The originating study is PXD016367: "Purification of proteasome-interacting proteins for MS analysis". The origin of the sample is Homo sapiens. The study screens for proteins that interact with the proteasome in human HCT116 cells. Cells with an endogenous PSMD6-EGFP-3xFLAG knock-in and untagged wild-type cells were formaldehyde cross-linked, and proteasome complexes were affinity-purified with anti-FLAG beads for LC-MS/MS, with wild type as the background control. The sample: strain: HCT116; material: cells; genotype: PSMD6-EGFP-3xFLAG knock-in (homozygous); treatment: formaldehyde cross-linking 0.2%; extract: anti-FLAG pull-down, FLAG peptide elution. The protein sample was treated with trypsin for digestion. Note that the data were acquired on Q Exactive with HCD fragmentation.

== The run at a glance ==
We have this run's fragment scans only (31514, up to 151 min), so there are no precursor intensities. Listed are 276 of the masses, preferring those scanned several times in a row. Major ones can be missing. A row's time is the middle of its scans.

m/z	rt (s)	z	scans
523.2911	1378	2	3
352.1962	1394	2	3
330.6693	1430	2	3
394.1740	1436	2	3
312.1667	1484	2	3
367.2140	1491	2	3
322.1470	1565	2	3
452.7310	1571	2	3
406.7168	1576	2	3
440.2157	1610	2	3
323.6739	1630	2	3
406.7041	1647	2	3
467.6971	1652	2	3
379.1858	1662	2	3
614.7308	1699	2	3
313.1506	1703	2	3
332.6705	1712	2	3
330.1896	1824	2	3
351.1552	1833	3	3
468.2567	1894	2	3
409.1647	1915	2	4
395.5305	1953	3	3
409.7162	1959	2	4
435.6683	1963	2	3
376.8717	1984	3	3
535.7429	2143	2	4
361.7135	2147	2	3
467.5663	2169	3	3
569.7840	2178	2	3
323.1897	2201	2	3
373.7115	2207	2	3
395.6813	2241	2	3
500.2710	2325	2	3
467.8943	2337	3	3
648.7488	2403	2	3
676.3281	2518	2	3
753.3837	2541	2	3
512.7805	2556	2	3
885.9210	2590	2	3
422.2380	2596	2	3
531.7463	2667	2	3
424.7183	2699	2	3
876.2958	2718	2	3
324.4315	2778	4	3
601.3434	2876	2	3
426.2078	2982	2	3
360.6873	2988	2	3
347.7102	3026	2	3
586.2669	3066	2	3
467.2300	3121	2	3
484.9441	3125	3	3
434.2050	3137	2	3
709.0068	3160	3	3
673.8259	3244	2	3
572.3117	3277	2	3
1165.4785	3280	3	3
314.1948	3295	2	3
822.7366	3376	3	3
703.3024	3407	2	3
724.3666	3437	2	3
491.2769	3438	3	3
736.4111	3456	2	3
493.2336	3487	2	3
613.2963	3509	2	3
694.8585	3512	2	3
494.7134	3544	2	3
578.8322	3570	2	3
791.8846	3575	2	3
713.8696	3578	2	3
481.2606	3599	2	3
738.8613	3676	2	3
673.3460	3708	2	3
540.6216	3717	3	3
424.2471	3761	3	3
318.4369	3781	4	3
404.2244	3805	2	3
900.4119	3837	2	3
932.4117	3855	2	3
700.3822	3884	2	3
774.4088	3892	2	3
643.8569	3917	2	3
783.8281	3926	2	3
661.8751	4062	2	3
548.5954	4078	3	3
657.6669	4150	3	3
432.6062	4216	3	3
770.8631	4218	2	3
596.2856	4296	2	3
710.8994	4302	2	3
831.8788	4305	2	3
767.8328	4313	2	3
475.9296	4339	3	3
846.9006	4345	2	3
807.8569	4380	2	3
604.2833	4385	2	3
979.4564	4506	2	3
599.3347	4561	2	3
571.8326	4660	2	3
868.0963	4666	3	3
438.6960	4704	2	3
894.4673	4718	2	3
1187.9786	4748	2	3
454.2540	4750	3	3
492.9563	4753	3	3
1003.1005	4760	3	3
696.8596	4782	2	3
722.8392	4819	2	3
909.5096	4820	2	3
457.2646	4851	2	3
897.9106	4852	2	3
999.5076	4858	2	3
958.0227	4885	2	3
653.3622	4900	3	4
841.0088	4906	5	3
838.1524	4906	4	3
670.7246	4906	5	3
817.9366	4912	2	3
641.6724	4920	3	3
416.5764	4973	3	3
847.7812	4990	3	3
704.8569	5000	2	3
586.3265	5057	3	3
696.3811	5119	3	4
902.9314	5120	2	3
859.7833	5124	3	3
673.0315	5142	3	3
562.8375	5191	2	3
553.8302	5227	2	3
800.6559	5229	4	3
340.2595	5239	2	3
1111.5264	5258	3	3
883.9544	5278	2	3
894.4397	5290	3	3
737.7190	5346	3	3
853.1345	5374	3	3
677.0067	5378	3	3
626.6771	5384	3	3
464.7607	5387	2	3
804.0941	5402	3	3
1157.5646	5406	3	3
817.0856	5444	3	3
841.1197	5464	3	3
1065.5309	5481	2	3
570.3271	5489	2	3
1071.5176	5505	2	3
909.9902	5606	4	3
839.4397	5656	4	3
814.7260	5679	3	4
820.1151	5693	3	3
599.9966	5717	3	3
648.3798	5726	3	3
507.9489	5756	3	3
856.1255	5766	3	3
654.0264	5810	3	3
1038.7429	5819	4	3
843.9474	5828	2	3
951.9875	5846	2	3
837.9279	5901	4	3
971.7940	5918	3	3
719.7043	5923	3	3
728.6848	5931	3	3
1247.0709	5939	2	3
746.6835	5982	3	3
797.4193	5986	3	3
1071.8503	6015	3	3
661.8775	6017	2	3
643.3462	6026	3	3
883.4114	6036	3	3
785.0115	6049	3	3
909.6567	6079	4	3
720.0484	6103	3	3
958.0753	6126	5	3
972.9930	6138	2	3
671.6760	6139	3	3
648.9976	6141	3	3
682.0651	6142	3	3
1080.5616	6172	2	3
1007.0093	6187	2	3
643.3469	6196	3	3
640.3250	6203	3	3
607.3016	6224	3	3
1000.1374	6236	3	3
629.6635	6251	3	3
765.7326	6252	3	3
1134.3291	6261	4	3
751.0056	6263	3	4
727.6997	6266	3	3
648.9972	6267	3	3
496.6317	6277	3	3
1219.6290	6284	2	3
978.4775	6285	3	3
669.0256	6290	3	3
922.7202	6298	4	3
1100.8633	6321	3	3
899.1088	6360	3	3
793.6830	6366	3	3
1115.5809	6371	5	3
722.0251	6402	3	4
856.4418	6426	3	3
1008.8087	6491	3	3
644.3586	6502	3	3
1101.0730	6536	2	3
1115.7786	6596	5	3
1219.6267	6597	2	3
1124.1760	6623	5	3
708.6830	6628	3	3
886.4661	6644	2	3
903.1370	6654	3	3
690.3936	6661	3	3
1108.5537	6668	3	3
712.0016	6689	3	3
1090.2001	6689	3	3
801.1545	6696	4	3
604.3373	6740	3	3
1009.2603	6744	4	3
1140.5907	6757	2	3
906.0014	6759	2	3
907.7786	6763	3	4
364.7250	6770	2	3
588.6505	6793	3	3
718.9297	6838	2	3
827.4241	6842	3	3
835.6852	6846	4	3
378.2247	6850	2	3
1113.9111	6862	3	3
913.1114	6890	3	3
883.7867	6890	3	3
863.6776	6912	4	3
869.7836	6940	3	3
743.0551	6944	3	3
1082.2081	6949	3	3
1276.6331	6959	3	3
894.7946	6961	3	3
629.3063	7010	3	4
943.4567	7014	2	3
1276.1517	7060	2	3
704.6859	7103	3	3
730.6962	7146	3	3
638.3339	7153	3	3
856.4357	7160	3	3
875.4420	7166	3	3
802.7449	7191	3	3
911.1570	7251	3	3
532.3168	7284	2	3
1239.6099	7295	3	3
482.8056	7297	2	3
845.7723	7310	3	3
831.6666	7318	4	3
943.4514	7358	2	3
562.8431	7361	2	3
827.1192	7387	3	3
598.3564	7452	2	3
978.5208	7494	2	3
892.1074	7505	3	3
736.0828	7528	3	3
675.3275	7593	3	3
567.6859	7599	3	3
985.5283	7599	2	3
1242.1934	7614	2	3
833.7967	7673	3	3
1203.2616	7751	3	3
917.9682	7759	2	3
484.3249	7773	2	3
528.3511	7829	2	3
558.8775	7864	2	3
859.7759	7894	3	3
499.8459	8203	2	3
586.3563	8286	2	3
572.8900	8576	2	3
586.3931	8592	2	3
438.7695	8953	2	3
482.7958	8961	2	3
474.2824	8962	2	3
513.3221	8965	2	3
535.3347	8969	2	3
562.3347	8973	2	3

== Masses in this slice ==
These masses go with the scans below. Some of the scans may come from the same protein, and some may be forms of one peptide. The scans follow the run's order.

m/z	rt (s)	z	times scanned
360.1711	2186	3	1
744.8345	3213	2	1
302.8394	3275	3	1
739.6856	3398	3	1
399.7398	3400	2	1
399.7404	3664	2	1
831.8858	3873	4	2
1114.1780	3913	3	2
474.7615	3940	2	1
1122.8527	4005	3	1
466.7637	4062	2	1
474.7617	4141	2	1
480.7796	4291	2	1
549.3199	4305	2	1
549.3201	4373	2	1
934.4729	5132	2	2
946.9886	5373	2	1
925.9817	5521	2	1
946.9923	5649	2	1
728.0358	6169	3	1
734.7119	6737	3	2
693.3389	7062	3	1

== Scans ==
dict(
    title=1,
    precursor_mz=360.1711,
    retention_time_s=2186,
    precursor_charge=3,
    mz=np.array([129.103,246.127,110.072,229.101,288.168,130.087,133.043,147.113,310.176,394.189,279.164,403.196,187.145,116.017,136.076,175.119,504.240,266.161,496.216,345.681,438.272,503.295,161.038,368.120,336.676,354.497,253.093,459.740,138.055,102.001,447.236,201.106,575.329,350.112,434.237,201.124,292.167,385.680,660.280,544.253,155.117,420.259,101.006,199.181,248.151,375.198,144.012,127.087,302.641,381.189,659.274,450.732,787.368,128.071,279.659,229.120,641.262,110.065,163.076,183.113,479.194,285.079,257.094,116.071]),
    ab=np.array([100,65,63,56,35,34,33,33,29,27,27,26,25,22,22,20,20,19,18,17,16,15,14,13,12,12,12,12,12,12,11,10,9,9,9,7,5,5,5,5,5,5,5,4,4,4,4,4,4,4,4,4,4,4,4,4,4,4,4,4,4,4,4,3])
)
Best match: C[Carbamidomethyl]LDDHKYK, probability 99%
Protein: 26S proteasome non-ATPase regulatory subunit 1 (PSMD1, Q99460)
Annotated peaks:
- 147.113: y1
- 310.176: y2
- 438.272: y3
- 575.329: y4
- 288.168: y4^2
- 345.681: y5^2
- 403.196: y6^2
- 459.740: y7^2
- 129.103: y1-18
- 130.087: y1-17
- 292.167: y2-18
- 420.259: y3-18
- 279.659: y4-17^2
- 336.676: y5-18^2
- 787.368: y6-18
- 394.189: y6-18^2
- 450.732: y7-18^2
- 133.043: a1
- 246.127: a2
- 354.497: precursor-17^3
- 201.124: LD-28 internal
- 229.120: LD internal
- 253.093: DH internal
- 266.161: HK internal
- 368.120: DDH internal
- 381.189: DHK internal
- 496.216: DDHK internal
- 544.253: DHKY internal
- 110.072: immonium H
- 136.076: immonium Y

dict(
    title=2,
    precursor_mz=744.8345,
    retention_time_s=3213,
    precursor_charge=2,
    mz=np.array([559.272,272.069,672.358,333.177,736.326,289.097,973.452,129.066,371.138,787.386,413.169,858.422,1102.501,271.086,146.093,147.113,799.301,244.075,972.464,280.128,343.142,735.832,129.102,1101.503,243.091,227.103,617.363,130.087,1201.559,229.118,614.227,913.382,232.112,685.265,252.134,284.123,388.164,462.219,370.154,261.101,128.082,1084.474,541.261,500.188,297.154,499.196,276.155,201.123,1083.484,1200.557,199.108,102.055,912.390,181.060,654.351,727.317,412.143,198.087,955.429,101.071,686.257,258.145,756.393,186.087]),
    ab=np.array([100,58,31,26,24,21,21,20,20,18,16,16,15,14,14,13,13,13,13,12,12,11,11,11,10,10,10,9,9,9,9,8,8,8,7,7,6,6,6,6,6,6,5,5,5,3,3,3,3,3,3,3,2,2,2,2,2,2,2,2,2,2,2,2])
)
Best match: QC[Carbamidomethyl]VENADLPEGEK, probability 99%
Protein: 26S proteasome non-ATPase regulatory subunit 1 (PSMD1, Q99460)
Annotated peaks:
- 147.113: y1
- 276.155: y2
- 333.177: y3
- 462.219: y4
- 559.272: y5
- 672.358: y6
- 787.386: y7
- 858.422: y8
- 972.464: y9
- 1101.503: y10
- 289.097: b2
- 388.164: b3
- 129.102: y1-18
- 130.087: y1-17
- 258.145: y2-18
- 541.261: y5-18
- 654.351: y6-18
- 955.429: y9-17
- 1083.484: y10-18
- 1084.474: y10-17
- 271.086: b2-18
- 272.069: b2-17
- 370.154: b3-18
- 371.138: b3-17
- 499.196: b4-18
- 614.227: b5-17
- 685.265: b6-17
- 799.301: b7-18
- 912.390: b8-18
- 913.382: b8-17
- 101.071: a1
- 261.101: a2
- 735.832: precursor-18^2
- 736.326: precursor-17^2
- 186.087: NA internal
- 199.108: PE-28 internal
- 201.123: VE-28 internal
- 227.103: PE internal
- 229.118: VE internal
- 284.123: PEG internal
- 413.169: PEGE internal
- 102.055: immonium E

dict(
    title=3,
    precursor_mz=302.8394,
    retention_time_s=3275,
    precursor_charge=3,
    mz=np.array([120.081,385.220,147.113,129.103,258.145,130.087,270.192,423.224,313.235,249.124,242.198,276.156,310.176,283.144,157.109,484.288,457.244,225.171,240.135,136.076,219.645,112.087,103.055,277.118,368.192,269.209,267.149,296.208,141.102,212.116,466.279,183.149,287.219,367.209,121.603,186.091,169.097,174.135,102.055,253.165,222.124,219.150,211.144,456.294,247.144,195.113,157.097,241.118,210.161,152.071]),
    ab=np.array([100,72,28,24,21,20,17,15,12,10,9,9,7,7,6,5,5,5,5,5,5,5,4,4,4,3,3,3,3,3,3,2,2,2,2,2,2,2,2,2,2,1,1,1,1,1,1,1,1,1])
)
Best match: RLDVFEK, probability 99%
Protein: 26S proteasome non-ATPase regulatory subunit 1 (PSMD1, Q99460)
Annotated peaks:
- 147.113: y1
- 276.156: y2
- 423.224: y3
- 212.116: y3^2
- 270.192: b2
- 385.220: b3
- 484.288: b4
- 129.103: y1-18
- 130.087: y1-17
- 258.145: y2-18
- 253.165: b2-17
- 367.209: b3-18
- 368.192: b3-17
- 466.279: b4-18
- 242.198: a2
- 456.294: a4
- 219.150: VF-28 internal
- 247.144: VF internal
- 249.124: FE-28 internal
- 277.118: FE internal
- 102.055: immonium E
- 112.087: immonium R-17
- 120.081: immonium F

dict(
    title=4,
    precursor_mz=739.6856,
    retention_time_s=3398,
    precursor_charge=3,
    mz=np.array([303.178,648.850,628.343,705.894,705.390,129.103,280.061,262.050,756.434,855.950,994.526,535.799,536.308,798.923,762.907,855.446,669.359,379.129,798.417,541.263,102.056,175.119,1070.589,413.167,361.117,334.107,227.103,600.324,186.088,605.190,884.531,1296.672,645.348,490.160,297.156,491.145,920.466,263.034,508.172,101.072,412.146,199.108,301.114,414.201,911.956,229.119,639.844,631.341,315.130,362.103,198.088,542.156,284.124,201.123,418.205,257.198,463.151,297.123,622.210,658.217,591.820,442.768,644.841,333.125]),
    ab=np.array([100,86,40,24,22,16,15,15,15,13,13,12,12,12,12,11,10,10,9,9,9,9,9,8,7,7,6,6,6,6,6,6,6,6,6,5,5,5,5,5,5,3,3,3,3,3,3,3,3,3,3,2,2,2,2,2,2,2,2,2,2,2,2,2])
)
Best match: QC[Trioxidation]VENADLPEGEKKPIDQR, probability 90%
Protein: 26S proteasome non-ATPase regulatory subunit 1 (PSMD1, Q99460)
Annotated peaks:
- 175.119: y1
- 303.178: y2
- 418.205: y3
- 628.343: y5
- 756.434: y6
- 884.531: y7
- 442.768: y7^2
- 1070.589: y9
- 535.799: y9^2
- 600.324: y10^2
- 648.850: y11^2
- 705.390: y12^2
- 762.907: y13^2
- 798.417: y14^2
- 855.446: y15^2
- 280.061: b2
- 379.129: b3
- 508.172: b4
- 622.210: b5
- 639.844: y11-18^2
- 262.050: b2-18
- 263.034: b2-17
- 361.117: b3-18
- 362.103: b3-17
- 490.160: b4-18
- 491.145: b4-17
- 605.190: b5-17
- 101.072: a1
- 186.088: NA internal
- 199.108: PE-28 internal
- 201.123: VE-28 internal
- 227.103: PE internal
- 229.119: VE internal
- 257.198: KK internal
- 284.124: PEG internal
- 301.114: NAD internal
- 315.130: ENA internal
- 413.167: PEGE internal
- 414.201: VENA internal
- 541.263: PEGEK internal
- 669.359: PEGEKK internal
- 102.056: immonium E
- 705.894: y12^2 M+1
- 798.923: y14^2 M+1
- 855.950: y15^2 M+1

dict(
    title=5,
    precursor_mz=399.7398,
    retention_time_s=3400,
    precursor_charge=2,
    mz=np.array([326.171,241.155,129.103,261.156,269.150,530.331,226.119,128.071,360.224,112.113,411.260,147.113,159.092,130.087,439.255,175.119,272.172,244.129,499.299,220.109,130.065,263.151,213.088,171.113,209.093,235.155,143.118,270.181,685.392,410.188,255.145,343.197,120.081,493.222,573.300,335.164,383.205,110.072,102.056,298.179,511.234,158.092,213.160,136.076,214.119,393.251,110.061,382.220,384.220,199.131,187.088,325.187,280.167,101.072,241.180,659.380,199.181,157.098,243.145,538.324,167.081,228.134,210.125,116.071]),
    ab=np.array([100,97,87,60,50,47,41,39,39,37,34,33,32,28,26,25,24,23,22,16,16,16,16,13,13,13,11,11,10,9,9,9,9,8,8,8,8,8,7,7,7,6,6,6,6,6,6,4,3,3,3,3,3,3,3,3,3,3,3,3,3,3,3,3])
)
Best match: [Delta:H(2)C(2)]-LEGIVNK, probability 90%
Protein: 26S proteasome non-ATPase regulatory subunit 1 (PSMD1, Q99460)
Annotated peaks:
- 147.113: y1
- 261.156: y2
- 360.224: y3
- 530.331: y5
- 269.150: b2
- 326.171: b3
- 439.255: b4
- 538.324: b5
- 129.103: y1-18
- 130.087: y1-17
- 243.145: y2-18
- 244.129: y2-17
- 343.197: y3-17
- 112.113: a1
- 241.155: a2
- 298.179: a3
- 411.260: a4
- 143.118: GI-28 internal
- 171.113: GI internal
- 213.160: IV internal
- 214.119: VN internal
- 270.181: GIV internal
- 102.056: immonium E

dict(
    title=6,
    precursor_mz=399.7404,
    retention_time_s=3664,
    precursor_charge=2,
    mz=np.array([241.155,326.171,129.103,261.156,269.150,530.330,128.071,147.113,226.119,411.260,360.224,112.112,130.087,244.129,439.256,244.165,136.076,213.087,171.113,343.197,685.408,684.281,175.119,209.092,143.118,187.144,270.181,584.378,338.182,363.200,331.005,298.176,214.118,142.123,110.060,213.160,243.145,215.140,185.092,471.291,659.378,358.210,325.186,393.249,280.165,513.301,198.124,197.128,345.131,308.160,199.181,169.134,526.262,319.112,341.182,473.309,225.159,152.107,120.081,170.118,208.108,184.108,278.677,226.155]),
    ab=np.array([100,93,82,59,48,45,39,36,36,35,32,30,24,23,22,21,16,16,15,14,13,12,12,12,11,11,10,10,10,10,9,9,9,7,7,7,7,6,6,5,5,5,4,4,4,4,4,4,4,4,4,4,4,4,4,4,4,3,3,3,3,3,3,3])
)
Same precursor as scan 5, but 4 min later. Recurring here: that scan's b2, b3, b4, y1, y2, y3 and y5.
Best match: [Delta:H(2)C(2)]-LEGIVNK, probability 90%
Protein: 26S proteasome non-ATPase regulatory subunit 1 (PSMD1, Q99460)
Annotated peaks:
- 147.113: y1
- 261.156: y2
- 360.224: y3
- 473.309: y4
- 530.330: y5
- 659.378: y6
- 269.150: b2
- 326.171: b3
- 439.256: b4
- 129.103: y1-18
- 130.087: y1-17
- 243.145: y2-18
- 244.129: y2-17
- 343.197: y3-17
- 513.301: y5-17
- 308.160: b3-18
- 112.112: a1
- 241.155: a2
- 298.176: a3
- 411.260: a4
- 143.118: GI-28 internal
- 171.113: GI internal
- 213.160: IV internal
- 214.118: VN internal
- 270.181: GIV internal

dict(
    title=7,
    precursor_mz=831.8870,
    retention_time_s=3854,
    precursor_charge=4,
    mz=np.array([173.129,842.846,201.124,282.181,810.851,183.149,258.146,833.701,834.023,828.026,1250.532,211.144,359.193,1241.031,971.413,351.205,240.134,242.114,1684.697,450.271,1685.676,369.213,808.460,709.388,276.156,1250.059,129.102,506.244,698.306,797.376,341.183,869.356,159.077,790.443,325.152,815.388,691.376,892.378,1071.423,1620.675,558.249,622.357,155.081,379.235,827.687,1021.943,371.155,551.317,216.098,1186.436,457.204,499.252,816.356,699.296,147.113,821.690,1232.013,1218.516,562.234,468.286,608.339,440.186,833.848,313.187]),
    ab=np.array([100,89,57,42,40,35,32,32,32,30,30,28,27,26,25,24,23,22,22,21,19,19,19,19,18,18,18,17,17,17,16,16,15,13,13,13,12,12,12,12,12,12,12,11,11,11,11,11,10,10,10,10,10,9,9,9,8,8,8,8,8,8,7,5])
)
Best match: TVGTPIASVPGSTNTGTVPGSEKDSDSM[Oxidation]ETEEK, probability 90%
Protein: 26S proteasome non-ATPase regulatory subunit 1 (PSMD1, Q99460)
Annotated peaks:
- 147.113: y1
- 276.156: y2
- 506.244: y4
- 869.356: y7
- 1071.423: y9
- 1186.436: y10
- 1684.697: y15
- 842.846: y15^2
- 562.234: y15^3
- 892.378: y16^2
- 971.413: y18^2
- 1021.943: y19^2
- 833.701: y24^3
- 201.124: b2
- 258.146: b3
- 359.193: b4
- 129.102: y1-18
- 810.851: y15-64^2
- 833.848: y15-18^2
- 1241.031: y24-18^2
- 240.134: b3-18
- 341.183: b4-18
- 551.317: b6-18
- 622.357: b7-18
- 709.388: b8-18
- 808.460: b9-18
- 173.129: a2
- 155.081: PG internal
- 159.077: GT internal
- 183.149: PI-28 internal
- 211.144: PI internal
- 216.098: TN internal
- 242.114: PGS internal
- 282.181: PIA internal
- 369.213: GTPI internal
- 371.155: PGSE internal
- 457.204: PGSTN internal
- 468.286: PIASV internal
- 499.252: PGSEK internal
- 558.249: PGSTNT internal

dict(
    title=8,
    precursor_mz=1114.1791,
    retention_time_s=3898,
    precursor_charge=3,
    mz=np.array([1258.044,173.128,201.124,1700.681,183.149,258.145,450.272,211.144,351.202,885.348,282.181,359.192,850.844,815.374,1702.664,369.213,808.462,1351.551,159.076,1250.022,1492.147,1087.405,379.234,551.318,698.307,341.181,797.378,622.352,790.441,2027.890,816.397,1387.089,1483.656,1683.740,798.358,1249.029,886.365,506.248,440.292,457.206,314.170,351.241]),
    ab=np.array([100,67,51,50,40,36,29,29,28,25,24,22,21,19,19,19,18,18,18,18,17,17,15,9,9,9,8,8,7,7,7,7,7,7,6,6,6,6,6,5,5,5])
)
Best match: TVGTPIASVPGSTNTGTVPGSEKDSDSM[Dioxidation]ETEEK, probability 40%; alternatively none of these, probability 60%
Protein: 26S proteasome non-ATPase regulatory subunit 1 (PSMD1, Q99460), if the peptide is right
Annotated peaks:
- 506.248: y4
- 885.348: y7
- 1087.405: y9
- 1700.681: y15
- 850.844: y15^2
- 1258.044: y24^2
- 201.124: b2
- 258.145: b3
- 359.192: b4
- 1249.029: y24-18^2
- 341.181: b4-18
- 551.318: b6-18
- 622.352: b7-18
- 808.462: b9-18
- 173.128: a2
- 159.076: GT internal
- 183.149: PI-28 internal
- 211.144: PI internal
- 282.181: PIA internal
- 369.213: GTPI internal
- 457.206: PGSTN internal

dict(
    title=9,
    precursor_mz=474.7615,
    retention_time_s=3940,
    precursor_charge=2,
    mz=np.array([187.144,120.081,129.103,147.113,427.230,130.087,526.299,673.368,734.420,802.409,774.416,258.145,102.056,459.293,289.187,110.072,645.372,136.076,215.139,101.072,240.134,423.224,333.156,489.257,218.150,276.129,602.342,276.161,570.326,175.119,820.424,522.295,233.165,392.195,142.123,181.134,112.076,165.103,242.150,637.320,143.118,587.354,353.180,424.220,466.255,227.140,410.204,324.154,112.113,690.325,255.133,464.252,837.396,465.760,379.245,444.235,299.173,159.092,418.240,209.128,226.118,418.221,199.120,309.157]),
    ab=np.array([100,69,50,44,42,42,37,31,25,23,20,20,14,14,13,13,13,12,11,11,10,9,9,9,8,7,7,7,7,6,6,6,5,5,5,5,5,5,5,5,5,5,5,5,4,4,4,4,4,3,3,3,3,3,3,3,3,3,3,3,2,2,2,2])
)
Against scan 3, this peptide measures about 42.01 Da heavier. The peaks in common include scan 3's y1 and y3. Shifted by that mass: that scan's b3 to 427.230, b4 to 526.299.
Best match: [Acetyl]-RLDVFEK, probability 85%; alternatively none of these, probability 15%
Protein: 26S proteasome non-ATPase regulatory subunit 1 (PSMD1, Q99460)
Annotated peaks:
- 147.113: y1
- 423.224: y3
- 522.295: y4
- 637.320: y5
- 199.120: b1
- 427.230: b3
- 526.299: b4
- 673.368: b5
- 802.409: b6
- 129.103: y1-18
- 130.087: y1-17
- 258.145: y2-18
- 410.204: b3-17
- 645.372: a5
- 774.416: a6
- 465.760: precursor-18^2
- 102.056: immonium E
- 120.081: immonium F

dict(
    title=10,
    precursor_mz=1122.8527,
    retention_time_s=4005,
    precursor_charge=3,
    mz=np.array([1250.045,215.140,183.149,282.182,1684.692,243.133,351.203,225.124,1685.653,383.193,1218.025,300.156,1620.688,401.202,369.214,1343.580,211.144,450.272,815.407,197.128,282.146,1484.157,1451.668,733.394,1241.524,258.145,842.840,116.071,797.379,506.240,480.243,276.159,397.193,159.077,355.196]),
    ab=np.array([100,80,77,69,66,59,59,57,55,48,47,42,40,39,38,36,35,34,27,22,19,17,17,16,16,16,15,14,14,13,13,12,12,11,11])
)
Best match: [Acetyl]-TVGTPIASVPGSTNTGTVPGSEKDSDSM[Oxidation]ETEEK, probability 30%; alternatively [Acetyl]-TVGTPIASVPGSTNTGTVP[Oxidation]GSEKDSDSMETEEK, probability 10%; alternatively none of these, probability 60%
Positional isomers that this scan does not fully resolve.
Protein: 26S proteasome non-ATPase regulatory subunit 1 (PSMD1, Q99460), if the peptide is right
Annotated peaks, taking the likeliest candidate:
- 276.159: y2
- 506.240: y4
- 1684.692: y15
- 842.840: y15^2
- 1250.045: y24^2
- 243.133: b2
- 300.156: b3
- 401.202: b4
- 258.145: y2-18
- 1620.688: y15-64
- 1241.524: y24-17^2
- 225.124: b2-18
- 282.146: b3-18
- 383.193: b4-18
- 480.243: b5-18
- 116.071: a1
- 215.140: a2
- 159.077: GT internal
- 183.149: PI-28 internal
- 197.128: VP internal
- 211.144: PI internal
- 282.182: PIA internal
- 355.196: VGTP internal
- 369.214: GTPI internal

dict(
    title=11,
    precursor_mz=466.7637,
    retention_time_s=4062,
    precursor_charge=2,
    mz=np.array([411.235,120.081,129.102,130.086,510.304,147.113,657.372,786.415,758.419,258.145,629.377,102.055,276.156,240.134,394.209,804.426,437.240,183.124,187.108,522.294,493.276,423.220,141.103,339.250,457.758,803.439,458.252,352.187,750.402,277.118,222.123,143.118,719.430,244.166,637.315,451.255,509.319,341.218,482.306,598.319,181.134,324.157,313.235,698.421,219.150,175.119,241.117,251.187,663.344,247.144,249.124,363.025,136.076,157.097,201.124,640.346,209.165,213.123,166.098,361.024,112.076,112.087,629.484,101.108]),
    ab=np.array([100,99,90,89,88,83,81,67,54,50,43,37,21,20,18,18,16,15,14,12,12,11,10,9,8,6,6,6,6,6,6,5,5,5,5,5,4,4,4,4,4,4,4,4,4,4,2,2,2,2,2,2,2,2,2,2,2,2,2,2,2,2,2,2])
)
Against scan 3, this peptide measures about 26.02 Da heavier. Recurring here: scan 3's y1, y2 and y3. Moved by the same mass: that scan's b3 to 411.235, b4 to 510.304.
Best match: [Delta:H(2)C(2)]-RLDVFEK, probability 90%
Protein: 26S proteasome non-ATPase regulatory subunit 1 (PSMD1, Q99460)
Annotated peaks:
- 147.113: y1
- 276.156: y2
- 423.220: y3
- 522.294: y4
- 637.315: y5
- 750.402: y6
- 183.124: b1
- 411.235: b3
- 510.304: b4
- 657.372: b5
- 786.415: b6
- 129.102: y1-18
- 130.086: y1-17
- 258.145: y2-18
- 394.209: b3-17
- 493.276: b4-17
- 247.144: b4-17^2
- 640.346: b5-17
- 482.306: a4
- 629.377: a5
- 758.419: a6
- 457.758: precursor-18^2
- 458.252: precursor-17^2
- 249.124: FE-28 internal
- 277.118: FE internal
- 101.108: immonium K
- 102.055: immonium E
- 112.087: immonium R-17
- 120.081: immonium F

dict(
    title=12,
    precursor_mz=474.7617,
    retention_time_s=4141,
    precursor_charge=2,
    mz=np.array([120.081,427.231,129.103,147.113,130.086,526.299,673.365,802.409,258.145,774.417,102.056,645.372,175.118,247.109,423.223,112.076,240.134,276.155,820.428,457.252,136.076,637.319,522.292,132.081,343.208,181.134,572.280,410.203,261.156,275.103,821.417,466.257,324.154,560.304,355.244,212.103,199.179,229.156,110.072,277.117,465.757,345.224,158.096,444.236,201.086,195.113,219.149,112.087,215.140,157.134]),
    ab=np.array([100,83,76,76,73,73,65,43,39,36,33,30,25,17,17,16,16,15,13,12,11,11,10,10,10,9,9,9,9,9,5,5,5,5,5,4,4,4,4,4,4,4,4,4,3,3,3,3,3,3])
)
The same precursor as scan 9, but 3 min later. The peaks in common include that scan's b3, b4, b5, b6, y1, y3, y4 and y5.
Best match: [Acetyl]-RLDVFEK, probability 85%; alternatively none of these, probability 15%
Protein: 26S proteasome non-ATPase regulatory subunit 1 (PSMD1, Q99460)
Annotated peaks:
- 147.113: y1
- 276.155: y2
- 423.223: y3
- 522.292: y4
- 637.319: y5
- 427.231: b3
- 526.299: b4
- 673.365: b5
- 802.409: b6
- 129.103: y1-18
- 130.086: y1-17
- 258.145: y2-18
- 410.203: b3-17
- 645.372: a5
- 774.417: a6
- 465.757: precursor-18^2
- 277.117: FE internal
- 102.056: immonium E
- 112.087: immonium R-17
- 120.081: immonium F

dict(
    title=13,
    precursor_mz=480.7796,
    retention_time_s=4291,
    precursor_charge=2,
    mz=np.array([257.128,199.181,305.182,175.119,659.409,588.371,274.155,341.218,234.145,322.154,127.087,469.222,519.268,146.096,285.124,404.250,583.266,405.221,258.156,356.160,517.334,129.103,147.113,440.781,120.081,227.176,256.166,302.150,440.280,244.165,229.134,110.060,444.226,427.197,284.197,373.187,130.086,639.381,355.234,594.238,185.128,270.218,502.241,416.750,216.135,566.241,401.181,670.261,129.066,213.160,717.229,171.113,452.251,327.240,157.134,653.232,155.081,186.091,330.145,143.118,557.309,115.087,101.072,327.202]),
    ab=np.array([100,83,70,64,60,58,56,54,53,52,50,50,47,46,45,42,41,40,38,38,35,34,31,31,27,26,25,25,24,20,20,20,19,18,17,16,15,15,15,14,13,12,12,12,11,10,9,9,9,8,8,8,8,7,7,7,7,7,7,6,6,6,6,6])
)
Best match: [Delta:H(2)C(2)]-QFAALVASK, probability 80%; alternatively none of these, probability 20%
Protein: 26S proteasome non-ATPase regulatory subunit 1 (PSMD1, Q99460), if the peptide is right
Annotated peaks:
- 147.113: y1
- 234.145: y2
- 305.182: y3
- 404.250: y4
- 517.334: y5
- 588.371: y6
- 659.409: y7
- 155.081: b1
- 302.150: b2
- 373.187: b3
- 444.226: b4
- 557.309: b5
- 129.103: y1-18
- 130.086: y1-17
- 216.135: y2-18
- 285.124: b2-17
- 356.160: b3-17
- 427.197: b4-17
- 127.087: a1
- 274.155: a2
- 256.166: AAL internal
- 284.197: ALV internal
- 355.234: AALV internal
- 101.072: immonium Q
- 120.081: immonium F

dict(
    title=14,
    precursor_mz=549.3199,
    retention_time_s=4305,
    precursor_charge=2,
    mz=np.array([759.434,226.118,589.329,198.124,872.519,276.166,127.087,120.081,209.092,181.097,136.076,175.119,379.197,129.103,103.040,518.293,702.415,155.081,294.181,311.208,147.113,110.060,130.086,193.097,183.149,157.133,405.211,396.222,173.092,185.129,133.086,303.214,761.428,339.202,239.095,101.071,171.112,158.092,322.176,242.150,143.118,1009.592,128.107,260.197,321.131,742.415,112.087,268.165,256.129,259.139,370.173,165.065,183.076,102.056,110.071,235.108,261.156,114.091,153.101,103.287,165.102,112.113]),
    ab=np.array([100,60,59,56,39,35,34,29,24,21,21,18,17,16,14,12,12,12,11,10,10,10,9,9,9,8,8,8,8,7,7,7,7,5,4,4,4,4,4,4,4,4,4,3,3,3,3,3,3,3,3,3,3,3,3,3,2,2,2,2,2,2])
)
Best match: [Delta:H(2)C(2)]-QAIGIALETR, probability 85%; alternatively none of these, probability 15%
Protein: 26S proteasome non-ATPase regulatory subunit 1 (PSMD1, Q99460)
Annotated peaks:
- 175.119: y1
- 276.166: y2
- 405.211: y3
- 518.293: y4
- 589.329: y5
- 702.415: y6
- 759.434: y7
- 872.519: y8
- 155.081: b1
- 226.118: b2
- 339.202: b3
- 396.222: b4
- 158.092: y1-17
- 259.139: y2-17
- 742.415: y7-17
- 209.092: b2-17
- 322.176: b3-17
- 379.197: b4-17
- 127.087: a1
- 198.124: a2
- 311.208: a3
- 143.118: IG-28 internal
- 157.133: AI-28 internal
- 171.112: IG internal
- 185.129: AI internal
- 242.150: AIG internal
- 101.071: immonium Q
- 102.056: immonium E
- 112.087: immonium R-17

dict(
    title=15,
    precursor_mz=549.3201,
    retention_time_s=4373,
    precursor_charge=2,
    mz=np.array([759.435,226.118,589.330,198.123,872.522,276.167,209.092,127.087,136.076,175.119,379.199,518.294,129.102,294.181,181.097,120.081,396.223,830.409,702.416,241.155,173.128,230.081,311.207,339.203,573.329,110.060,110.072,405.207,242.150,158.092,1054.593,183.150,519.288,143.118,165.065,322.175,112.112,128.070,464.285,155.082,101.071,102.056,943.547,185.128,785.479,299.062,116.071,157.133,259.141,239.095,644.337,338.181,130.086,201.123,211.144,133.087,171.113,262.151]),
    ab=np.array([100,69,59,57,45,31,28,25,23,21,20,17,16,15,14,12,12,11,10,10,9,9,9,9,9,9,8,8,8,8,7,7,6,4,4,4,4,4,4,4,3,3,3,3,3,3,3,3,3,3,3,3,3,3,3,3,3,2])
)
The same precursor as scan 14. The peaks in common include scan 14's y1, y2, y3, y4, y5, y6, y7 and y8.
Best match: [Delta:H(2)C(2)]-QAIGIALETR, probability 85%; alternatively none of these, probability 15%
Protein: 26S proteasome non-ATPase regulatory subunit 1 (PSMD1, Q99460)
Annotated peaks:
- 175.119: y1
- 276.167: y2
- 405.207: y3
- 518.294: y4
- 589.330: y5
- 702.416: y6
- 759.435: y7
- 872.522: y8
- 943.547: y9
- 155.082: b1
- 226.118: b2
- 339.203: b3
- 396.223: b4
- 158.092: y1-17
- 259.141: y2-17
- 209.092: b2-17
- 322.175: b3-17
- 379.199: b4-17
- 127.087: a1
- 198.123: a2
- 311.207: a3
- 143.118: IG-28 internal
- 157.133: AI-28 internal
- 171.113: IG internal
- 185.128: AI internal
- 242.150: AIG internal
- 101.071: immonium Q
- 102.056: immonium E

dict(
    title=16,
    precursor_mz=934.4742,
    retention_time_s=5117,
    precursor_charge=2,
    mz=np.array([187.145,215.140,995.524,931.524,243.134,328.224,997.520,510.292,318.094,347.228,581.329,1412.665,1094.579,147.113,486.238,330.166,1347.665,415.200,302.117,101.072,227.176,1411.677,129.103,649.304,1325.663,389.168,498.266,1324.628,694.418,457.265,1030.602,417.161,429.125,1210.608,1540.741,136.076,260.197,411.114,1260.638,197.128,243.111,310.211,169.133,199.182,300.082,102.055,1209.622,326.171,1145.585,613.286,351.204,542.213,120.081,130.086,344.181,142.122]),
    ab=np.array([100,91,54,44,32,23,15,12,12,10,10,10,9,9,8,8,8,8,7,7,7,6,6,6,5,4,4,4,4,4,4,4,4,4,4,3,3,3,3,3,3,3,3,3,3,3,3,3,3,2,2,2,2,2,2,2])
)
Best match: TILESN[Deamidated]DVPGM[Oxidation]LAYSLK, probability 75%; alternatively TILESN[Deamidated]DVP[Oxidation]GMLAYSLK, probability 25%
Positional isomers that this scan does not fully resolve.
Protein: 26S proteasome non-ATPase regulatory subunit 1 (PSMD1, Q99460)
Annotated peaks, taking the likeliest candidate:
- 147.113: y1
- 260.197: y2
- 347.228: y3
- 510.292: y4
- 581.329: y5
- 694.418: y6
- 995.524: y9
- 498.266: y9^2
- 1209.622: y11
- 1411.677: y13
- 215.140: b2
- 328.224: b3
- 457.265: b4
- 129.103: y1-18
- 130.086: y1-17
- 931.524: y9-64
- 197.128: b2-18
- 310.211: b3-18
- 187.145: a2
- 199.182: IL-28 internal
- 227.176: IL internal
- 243.134: LE internal
- 300.082: SN[Deamidated]D-18 internal
- 302.117: PGM[Oxidation] internal
- 318.094: SN[Deamidated]D internal
- 330.166: LES internal
- 415.200: PGM[Oxidation]L internal
- 417.161: SN[Deamidated]DV internal
- 486.238: PGM[Oxidation]LA internal
- 649.304: PGM[Oxidation]LAY internal
- 102.055: immonium E
- 136.076: immonium Y

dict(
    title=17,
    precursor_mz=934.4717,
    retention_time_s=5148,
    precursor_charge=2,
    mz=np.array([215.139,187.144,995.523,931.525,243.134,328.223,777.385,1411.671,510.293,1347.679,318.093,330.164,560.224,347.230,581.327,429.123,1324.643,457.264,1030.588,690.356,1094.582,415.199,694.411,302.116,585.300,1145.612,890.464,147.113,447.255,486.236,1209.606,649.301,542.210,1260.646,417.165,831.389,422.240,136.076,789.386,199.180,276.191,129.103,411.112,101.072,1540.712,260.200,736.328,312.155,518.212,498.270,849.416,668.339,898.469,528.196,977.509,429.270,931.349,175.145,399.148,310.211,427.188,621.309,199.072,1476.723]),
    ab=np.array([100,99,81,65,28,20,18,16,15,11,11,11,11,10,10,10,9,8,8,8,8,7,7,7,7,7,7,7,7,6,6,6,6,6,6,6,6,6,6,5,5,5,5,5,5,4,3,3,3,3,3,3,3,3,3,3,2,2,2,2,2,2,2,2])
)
Best match: TILESN[Deamidated]DVPGM[Oxidation]LAYSLK, probability 95%
Protein: 26S proteasome non-ATPase regulatory subunit 1 (PSMD1, Q99460)
Annotated peaks:
- 147.113: y1
- 260.200: y2
- 347.230: y3
- 510.293: y4
- 581.327: y5
- 694.411: y6
- 898.469: y8
- 995.523: y9
- 498.270: y9^2
- 1094.582: y10
- 1209.606: y11
- 1324.643: y12
- 1411.671: y13
- 1540.712: y14
- 215.139: b2
- 328.223: b3
- 457.264: b4
- 129.103: y1-18
- 931.525: y9-64
- 977.509: y9-18
- 1030.588: y10-64
- 1145.612: y11-64
- 1260.646: y12-64
- 1347.679: y13-64
- 1476.723: y14-64
- 310.211: b3-18
- 187.144: a2
- 429.270: a4
- 243.134: LE internal
- 302.116: PGM[Oxidation] internal
- 312.155: DVP internal
- 318.093: SN[Deamidated]D internal
- 330.164: LES internal
- 415.199: PGM[Oxidation]L internal
- 486.236: PGM[Oxidation]LA internal
- 649.301: PGM[Oxidation]LAY internal
- 136.076: immonium Y

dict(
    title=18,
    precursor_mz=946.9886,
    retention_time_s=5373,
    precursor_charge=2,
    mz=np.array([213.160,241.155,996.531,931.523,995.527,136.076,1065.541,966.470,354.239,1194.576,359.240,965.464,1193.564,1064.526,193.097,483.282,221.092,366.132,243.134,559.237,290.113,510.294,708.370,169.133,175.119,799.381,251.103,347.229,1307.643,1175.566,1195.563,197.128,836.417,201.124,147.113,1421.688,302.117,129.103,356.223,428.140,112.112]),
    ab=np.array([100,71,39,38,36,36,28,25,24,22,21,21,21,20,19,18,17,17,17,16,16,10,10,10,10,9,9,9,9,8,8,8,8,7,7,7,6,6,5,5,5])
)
Relative to scan 17, the neutral mass is about 25.03 Da heavier. Recurring here: that scan's y1, y3, y4 and y9.
Best match: [Delta:H(2)C(2)]-TILESNDVPGM[Oxidation]LAYSLK, probability 75%; alternatively [Delta:H(2)C(2)]-TILESNDVP[Oxidation]GMLAYSLK, probability 15%
Positional isomers that this scan does not fully resolve.
Protein: 26S proteasome non-ATPase regulatory subunit 1 (PSMD1, Q99460)
Annotated peaks, taking the likeliest candidate:
- 147.113: y1
- 347.229: y3
- 510.294: y4
- 995.527: y9
- 241.155: b2
- 354.239: b3
- 483.282: b4
- 799.381: b7
- 129.103: y1-18
- 931.523: y9-64
- 213.160: a2
- 169.133: VP-28 internal
- 197.128: VP internal
- 201.124: SL internal
- 243.134: LE internal
- 251.103: YS internal
- 302.117: PGM[Oxidation] internal
- 136.076: immonium Y
- 996.531: y9 M+1

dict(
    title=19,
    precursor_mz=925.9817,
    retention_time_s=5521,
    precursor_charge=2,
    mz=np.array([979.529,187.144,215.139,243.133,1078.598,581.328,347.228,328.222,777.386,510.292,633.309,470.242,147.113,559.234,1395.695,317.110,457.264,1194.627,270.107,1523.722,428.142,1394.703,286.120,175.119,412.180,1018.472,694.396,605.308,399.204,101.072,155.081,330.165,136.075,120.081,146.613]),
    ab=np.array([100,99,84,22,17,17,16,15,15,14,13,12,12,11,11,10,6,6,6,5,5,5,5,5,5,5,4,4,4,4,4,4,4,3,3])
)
Against scan 17, the neutral mass is about 16.98 Da lighter. The peaks in common include that scan's b2, b3, b4, y1, y3, y4 and y5. Shifted by that mass: scan 17's y13 to 1394.703, y14 to 1523.722.
Best match: TILESNDVPGMLAYSLK, probability 99%
Protein: 26S proteasome non-ATPase regulatory subunit 1 (PSMD1, Q99460)
Annotated peaks:
- 147.113: y1
- 347.228: y3
- 510.292: y4
- 581.328: y5
- 979.529: y9
- 1078.598: y10
- 1394.703: y13
- 1523.722: y14
- 215.139: b2
- 328.222: b3
- 457.264: b4
- 187.144: a2
- 155.081: PG internal
- 243.133: LE internal
- 286.120: PGM internal
- 317.110: SND internal
- 330.165: LES internal
- 399.204: PGML internal
- 470.242: PGMLA internal
- 633.309: PGMLAY internal
- 136.075: immonium Y

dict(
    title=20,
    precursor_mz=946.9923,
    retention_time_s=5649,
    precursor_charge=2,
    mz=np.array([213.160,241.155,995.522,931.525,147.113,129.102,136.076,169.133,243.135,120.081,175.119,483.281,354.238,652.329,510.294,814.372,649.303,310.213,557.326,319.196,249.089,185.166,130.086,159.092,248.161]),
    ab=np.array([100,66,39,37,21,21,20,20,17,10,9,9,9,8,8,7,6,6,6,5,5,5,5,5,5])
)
Best match: [Delta:H(2)C(2)]-TILESNDVPGM[Oxidation]LAYSLK, probability 30%; alternatively [Delta:H(2)C(2)]-TILESNDVP[Oxidation]GMLAYSLK, probability 5%; alternatively none of these, probability 65%
Positional isomers that this scan does not fully resolve.
Protein: 26S proteasome non-ATPase regulatory subunit 1 (PSMD1, Q99460), if the peptide is right
Annotated peaks, taking the likeliest candidate:
- 147.113: y1
- 510.294: y4
- 241.155: b2
- 354.238: b3
- 483.281: b4
- 129.102: y1-18
- 130.086: y1-17
- 931.525: y9-64
- 213.160: a2
- 243.135: LE internal
- 649.303: PGM[Oxidation]LAY internal
- 136.076: immonium Y

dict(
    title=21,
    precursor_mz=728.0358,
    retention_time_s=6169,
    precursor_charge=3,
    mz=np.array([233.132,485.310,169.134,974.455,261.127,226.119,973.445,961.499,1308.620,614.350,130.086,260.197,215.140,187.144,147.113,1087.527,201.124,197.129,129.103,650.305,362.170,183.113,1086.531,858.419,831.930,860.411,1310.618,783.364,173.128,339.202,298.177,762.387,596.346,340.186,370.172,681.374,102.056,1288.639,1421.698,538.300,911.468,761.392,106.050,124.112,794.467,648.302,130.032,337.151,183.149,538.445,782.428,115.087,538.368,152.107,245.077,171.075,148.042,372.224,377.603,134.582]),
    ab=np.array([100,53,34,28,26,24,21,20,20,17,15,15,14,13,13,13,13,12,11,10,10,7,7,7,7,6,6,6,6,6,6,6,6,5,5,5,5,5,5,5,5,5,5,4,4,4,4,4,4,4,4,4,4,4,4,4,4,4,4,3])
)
Best match: no peptide assigned

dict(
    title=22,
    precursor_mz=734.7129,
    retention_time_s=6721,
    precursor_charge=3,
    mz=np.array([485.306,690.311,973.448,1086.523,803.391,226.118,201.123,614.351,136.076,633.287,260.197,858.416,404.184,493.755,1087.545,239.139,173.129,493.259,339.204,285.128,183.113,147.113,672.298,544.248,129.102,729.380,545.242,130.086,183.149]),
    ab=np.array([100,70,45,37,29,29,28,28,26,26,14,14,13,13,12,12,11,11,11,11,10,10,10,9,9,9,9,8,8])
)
Best match: [Acetyl]-M[Oxidation]ITSAAGIISLLDEDEPQLK, probability 99%
Protein: 26S proteasome non-ATPase regulatory subunit 1 (PSMD1, Q99460)
Annotated peaks:
- 147.113: y1
- 260.197: y2
- 485.306: y4
- 614.351: y5
- 729.380: y6
- 858.416: y7
- 973.448: y8
- 1086.523: y9
- 404.184: b3
- 633.287: b6
- 690.311: b7
- 803.391: b8
- 129.102: y1-18
- 130.086: y1-17
- 239.139: b2-64
- 285.128: b2-18
- 544.248: b5-18
- 672.298: b7-18
- 173.129: IS-28 internal
- 183.113: IS-18 internal
- 201.123: IS internal
- 226.118: PQ internal
- 339.204: PQL internal

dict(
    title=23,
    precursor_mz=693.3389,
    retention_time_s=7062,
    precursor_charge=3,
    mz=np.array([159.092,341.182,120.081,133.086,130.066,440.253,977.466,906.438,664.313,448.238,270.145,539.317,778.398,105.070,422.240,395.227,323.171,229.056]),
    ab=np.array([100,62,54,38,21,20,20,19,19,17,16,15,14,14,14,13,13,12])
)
Best match: [Acetyl]-LNAVVNDFWAEISESVDK, probability 40%; alternatively none of these, probability 60%
Protein: 26S proteasome non-ATPase regulatory subunit 1 (PSMD1, Q99460), if the peptide is right
Annotated peaks:
- 448.238: y4
- 664.313: y6
- 906.438: y8
- 977.466: y9
- 270.145: b2
- 341.182: b3
- 440.253: b4
- 539.317: b5
- 323.171: b3-18
- 422.240: b4-18
- 120.081: immonium F
- 159.092: immonium W

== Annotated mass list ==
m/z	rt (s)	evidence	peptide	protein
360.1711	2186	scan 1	C[Carbamidomethyl]LDDHKYK	PSMD1
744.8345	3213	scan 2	QC[Carbamidomethyl]VENADLPEGEK	PSMD1
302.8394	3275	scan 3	RLDVFEK	PSMD1
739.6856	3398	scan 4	QC[Trioxidation]VENADLPEGEKKPIDQR	PSMD1
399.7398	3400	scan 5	[Delta:H(2)C(2)]-LEGIVNK	PSMD1
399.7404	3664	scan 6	[Delta:H(2)C(2)]-LEGIVNK	PSMD1
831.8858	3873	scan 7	TVGTPIASVPGSTNTGTVPGSEKDSDSM[Oxidation]ETEEK	PSMD1
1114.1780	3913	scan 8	TVGTPIASVPGSTNTGTVPGSEKDSDSM[Dioxidation]ETEEK (only a guess)	PSMD1, if the peptide is right
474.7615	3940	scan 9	[Acetyl]-RLDVFEK	PSMD1
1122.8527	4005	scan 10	[Acetyl]-TVGTPIASVPGSTNTGTVPGSEKDSDSM[Oxidation]ETEEK (only a guess)	PSMD1, if the peptide is right
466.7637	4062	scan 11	[Delta:H(2)C(2)]-RLDVFEK	PSMD1
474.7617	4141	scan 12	[Acetyl]-RLDVFEK	PSMD1
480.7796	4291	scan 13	[Delta:H(2)C(2)]-QFAALVASK (uncertain)	PSMD1, if the peptide is right
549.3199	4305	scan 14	[Delta:H(2)C(2)]-QAIGIALETR	PSMD1
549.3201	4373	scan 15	[Delta:H(2)C(2)]-QAIGIALETR	PSMD1
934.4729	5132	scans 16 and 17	TILESN[Deamidated]DVPGM[Oxidation]LAYSLK	PSMD1
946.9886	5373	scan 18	[Delta:H(2)C(2)]-TILESNDVPGM[Oxidation]LAYSLK (site uncertain)	PSMD1
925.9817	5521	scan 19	TILESNDVPGMLAYSLK	PSMD1
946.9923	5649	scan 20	[Delta:H(2)C(2)]-TILESNDVPGM[Oxidation]LAYSLK (only a guess)	PSMD1, if the peptide is right
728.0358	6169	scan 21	not assigned	-
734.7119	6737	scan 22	[Acetyl]-M[Oxidation]ITSAAGIISLLDEDEPQLK	PSMD1
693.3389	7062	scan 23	[Acetyl]-LNAVVNDFWAEISESVDK (only a guess)	PSMD1, if the peptide is right

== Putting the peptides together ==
- Scans 1, 2, 3, 4, 5, 6, 7, 9, 11, 12, 14, 15, 16, 17, 18, 19 and 22: 9 peptides of 26S proteasome non-ATPase regulatory subunit 1 (PSMD1, Q99460). These scans cover residues 1-20, 111-136, 141-182 and 270-302 of its 953 residues. Scans 8, 10, 13, 20 and 23 may belong here too.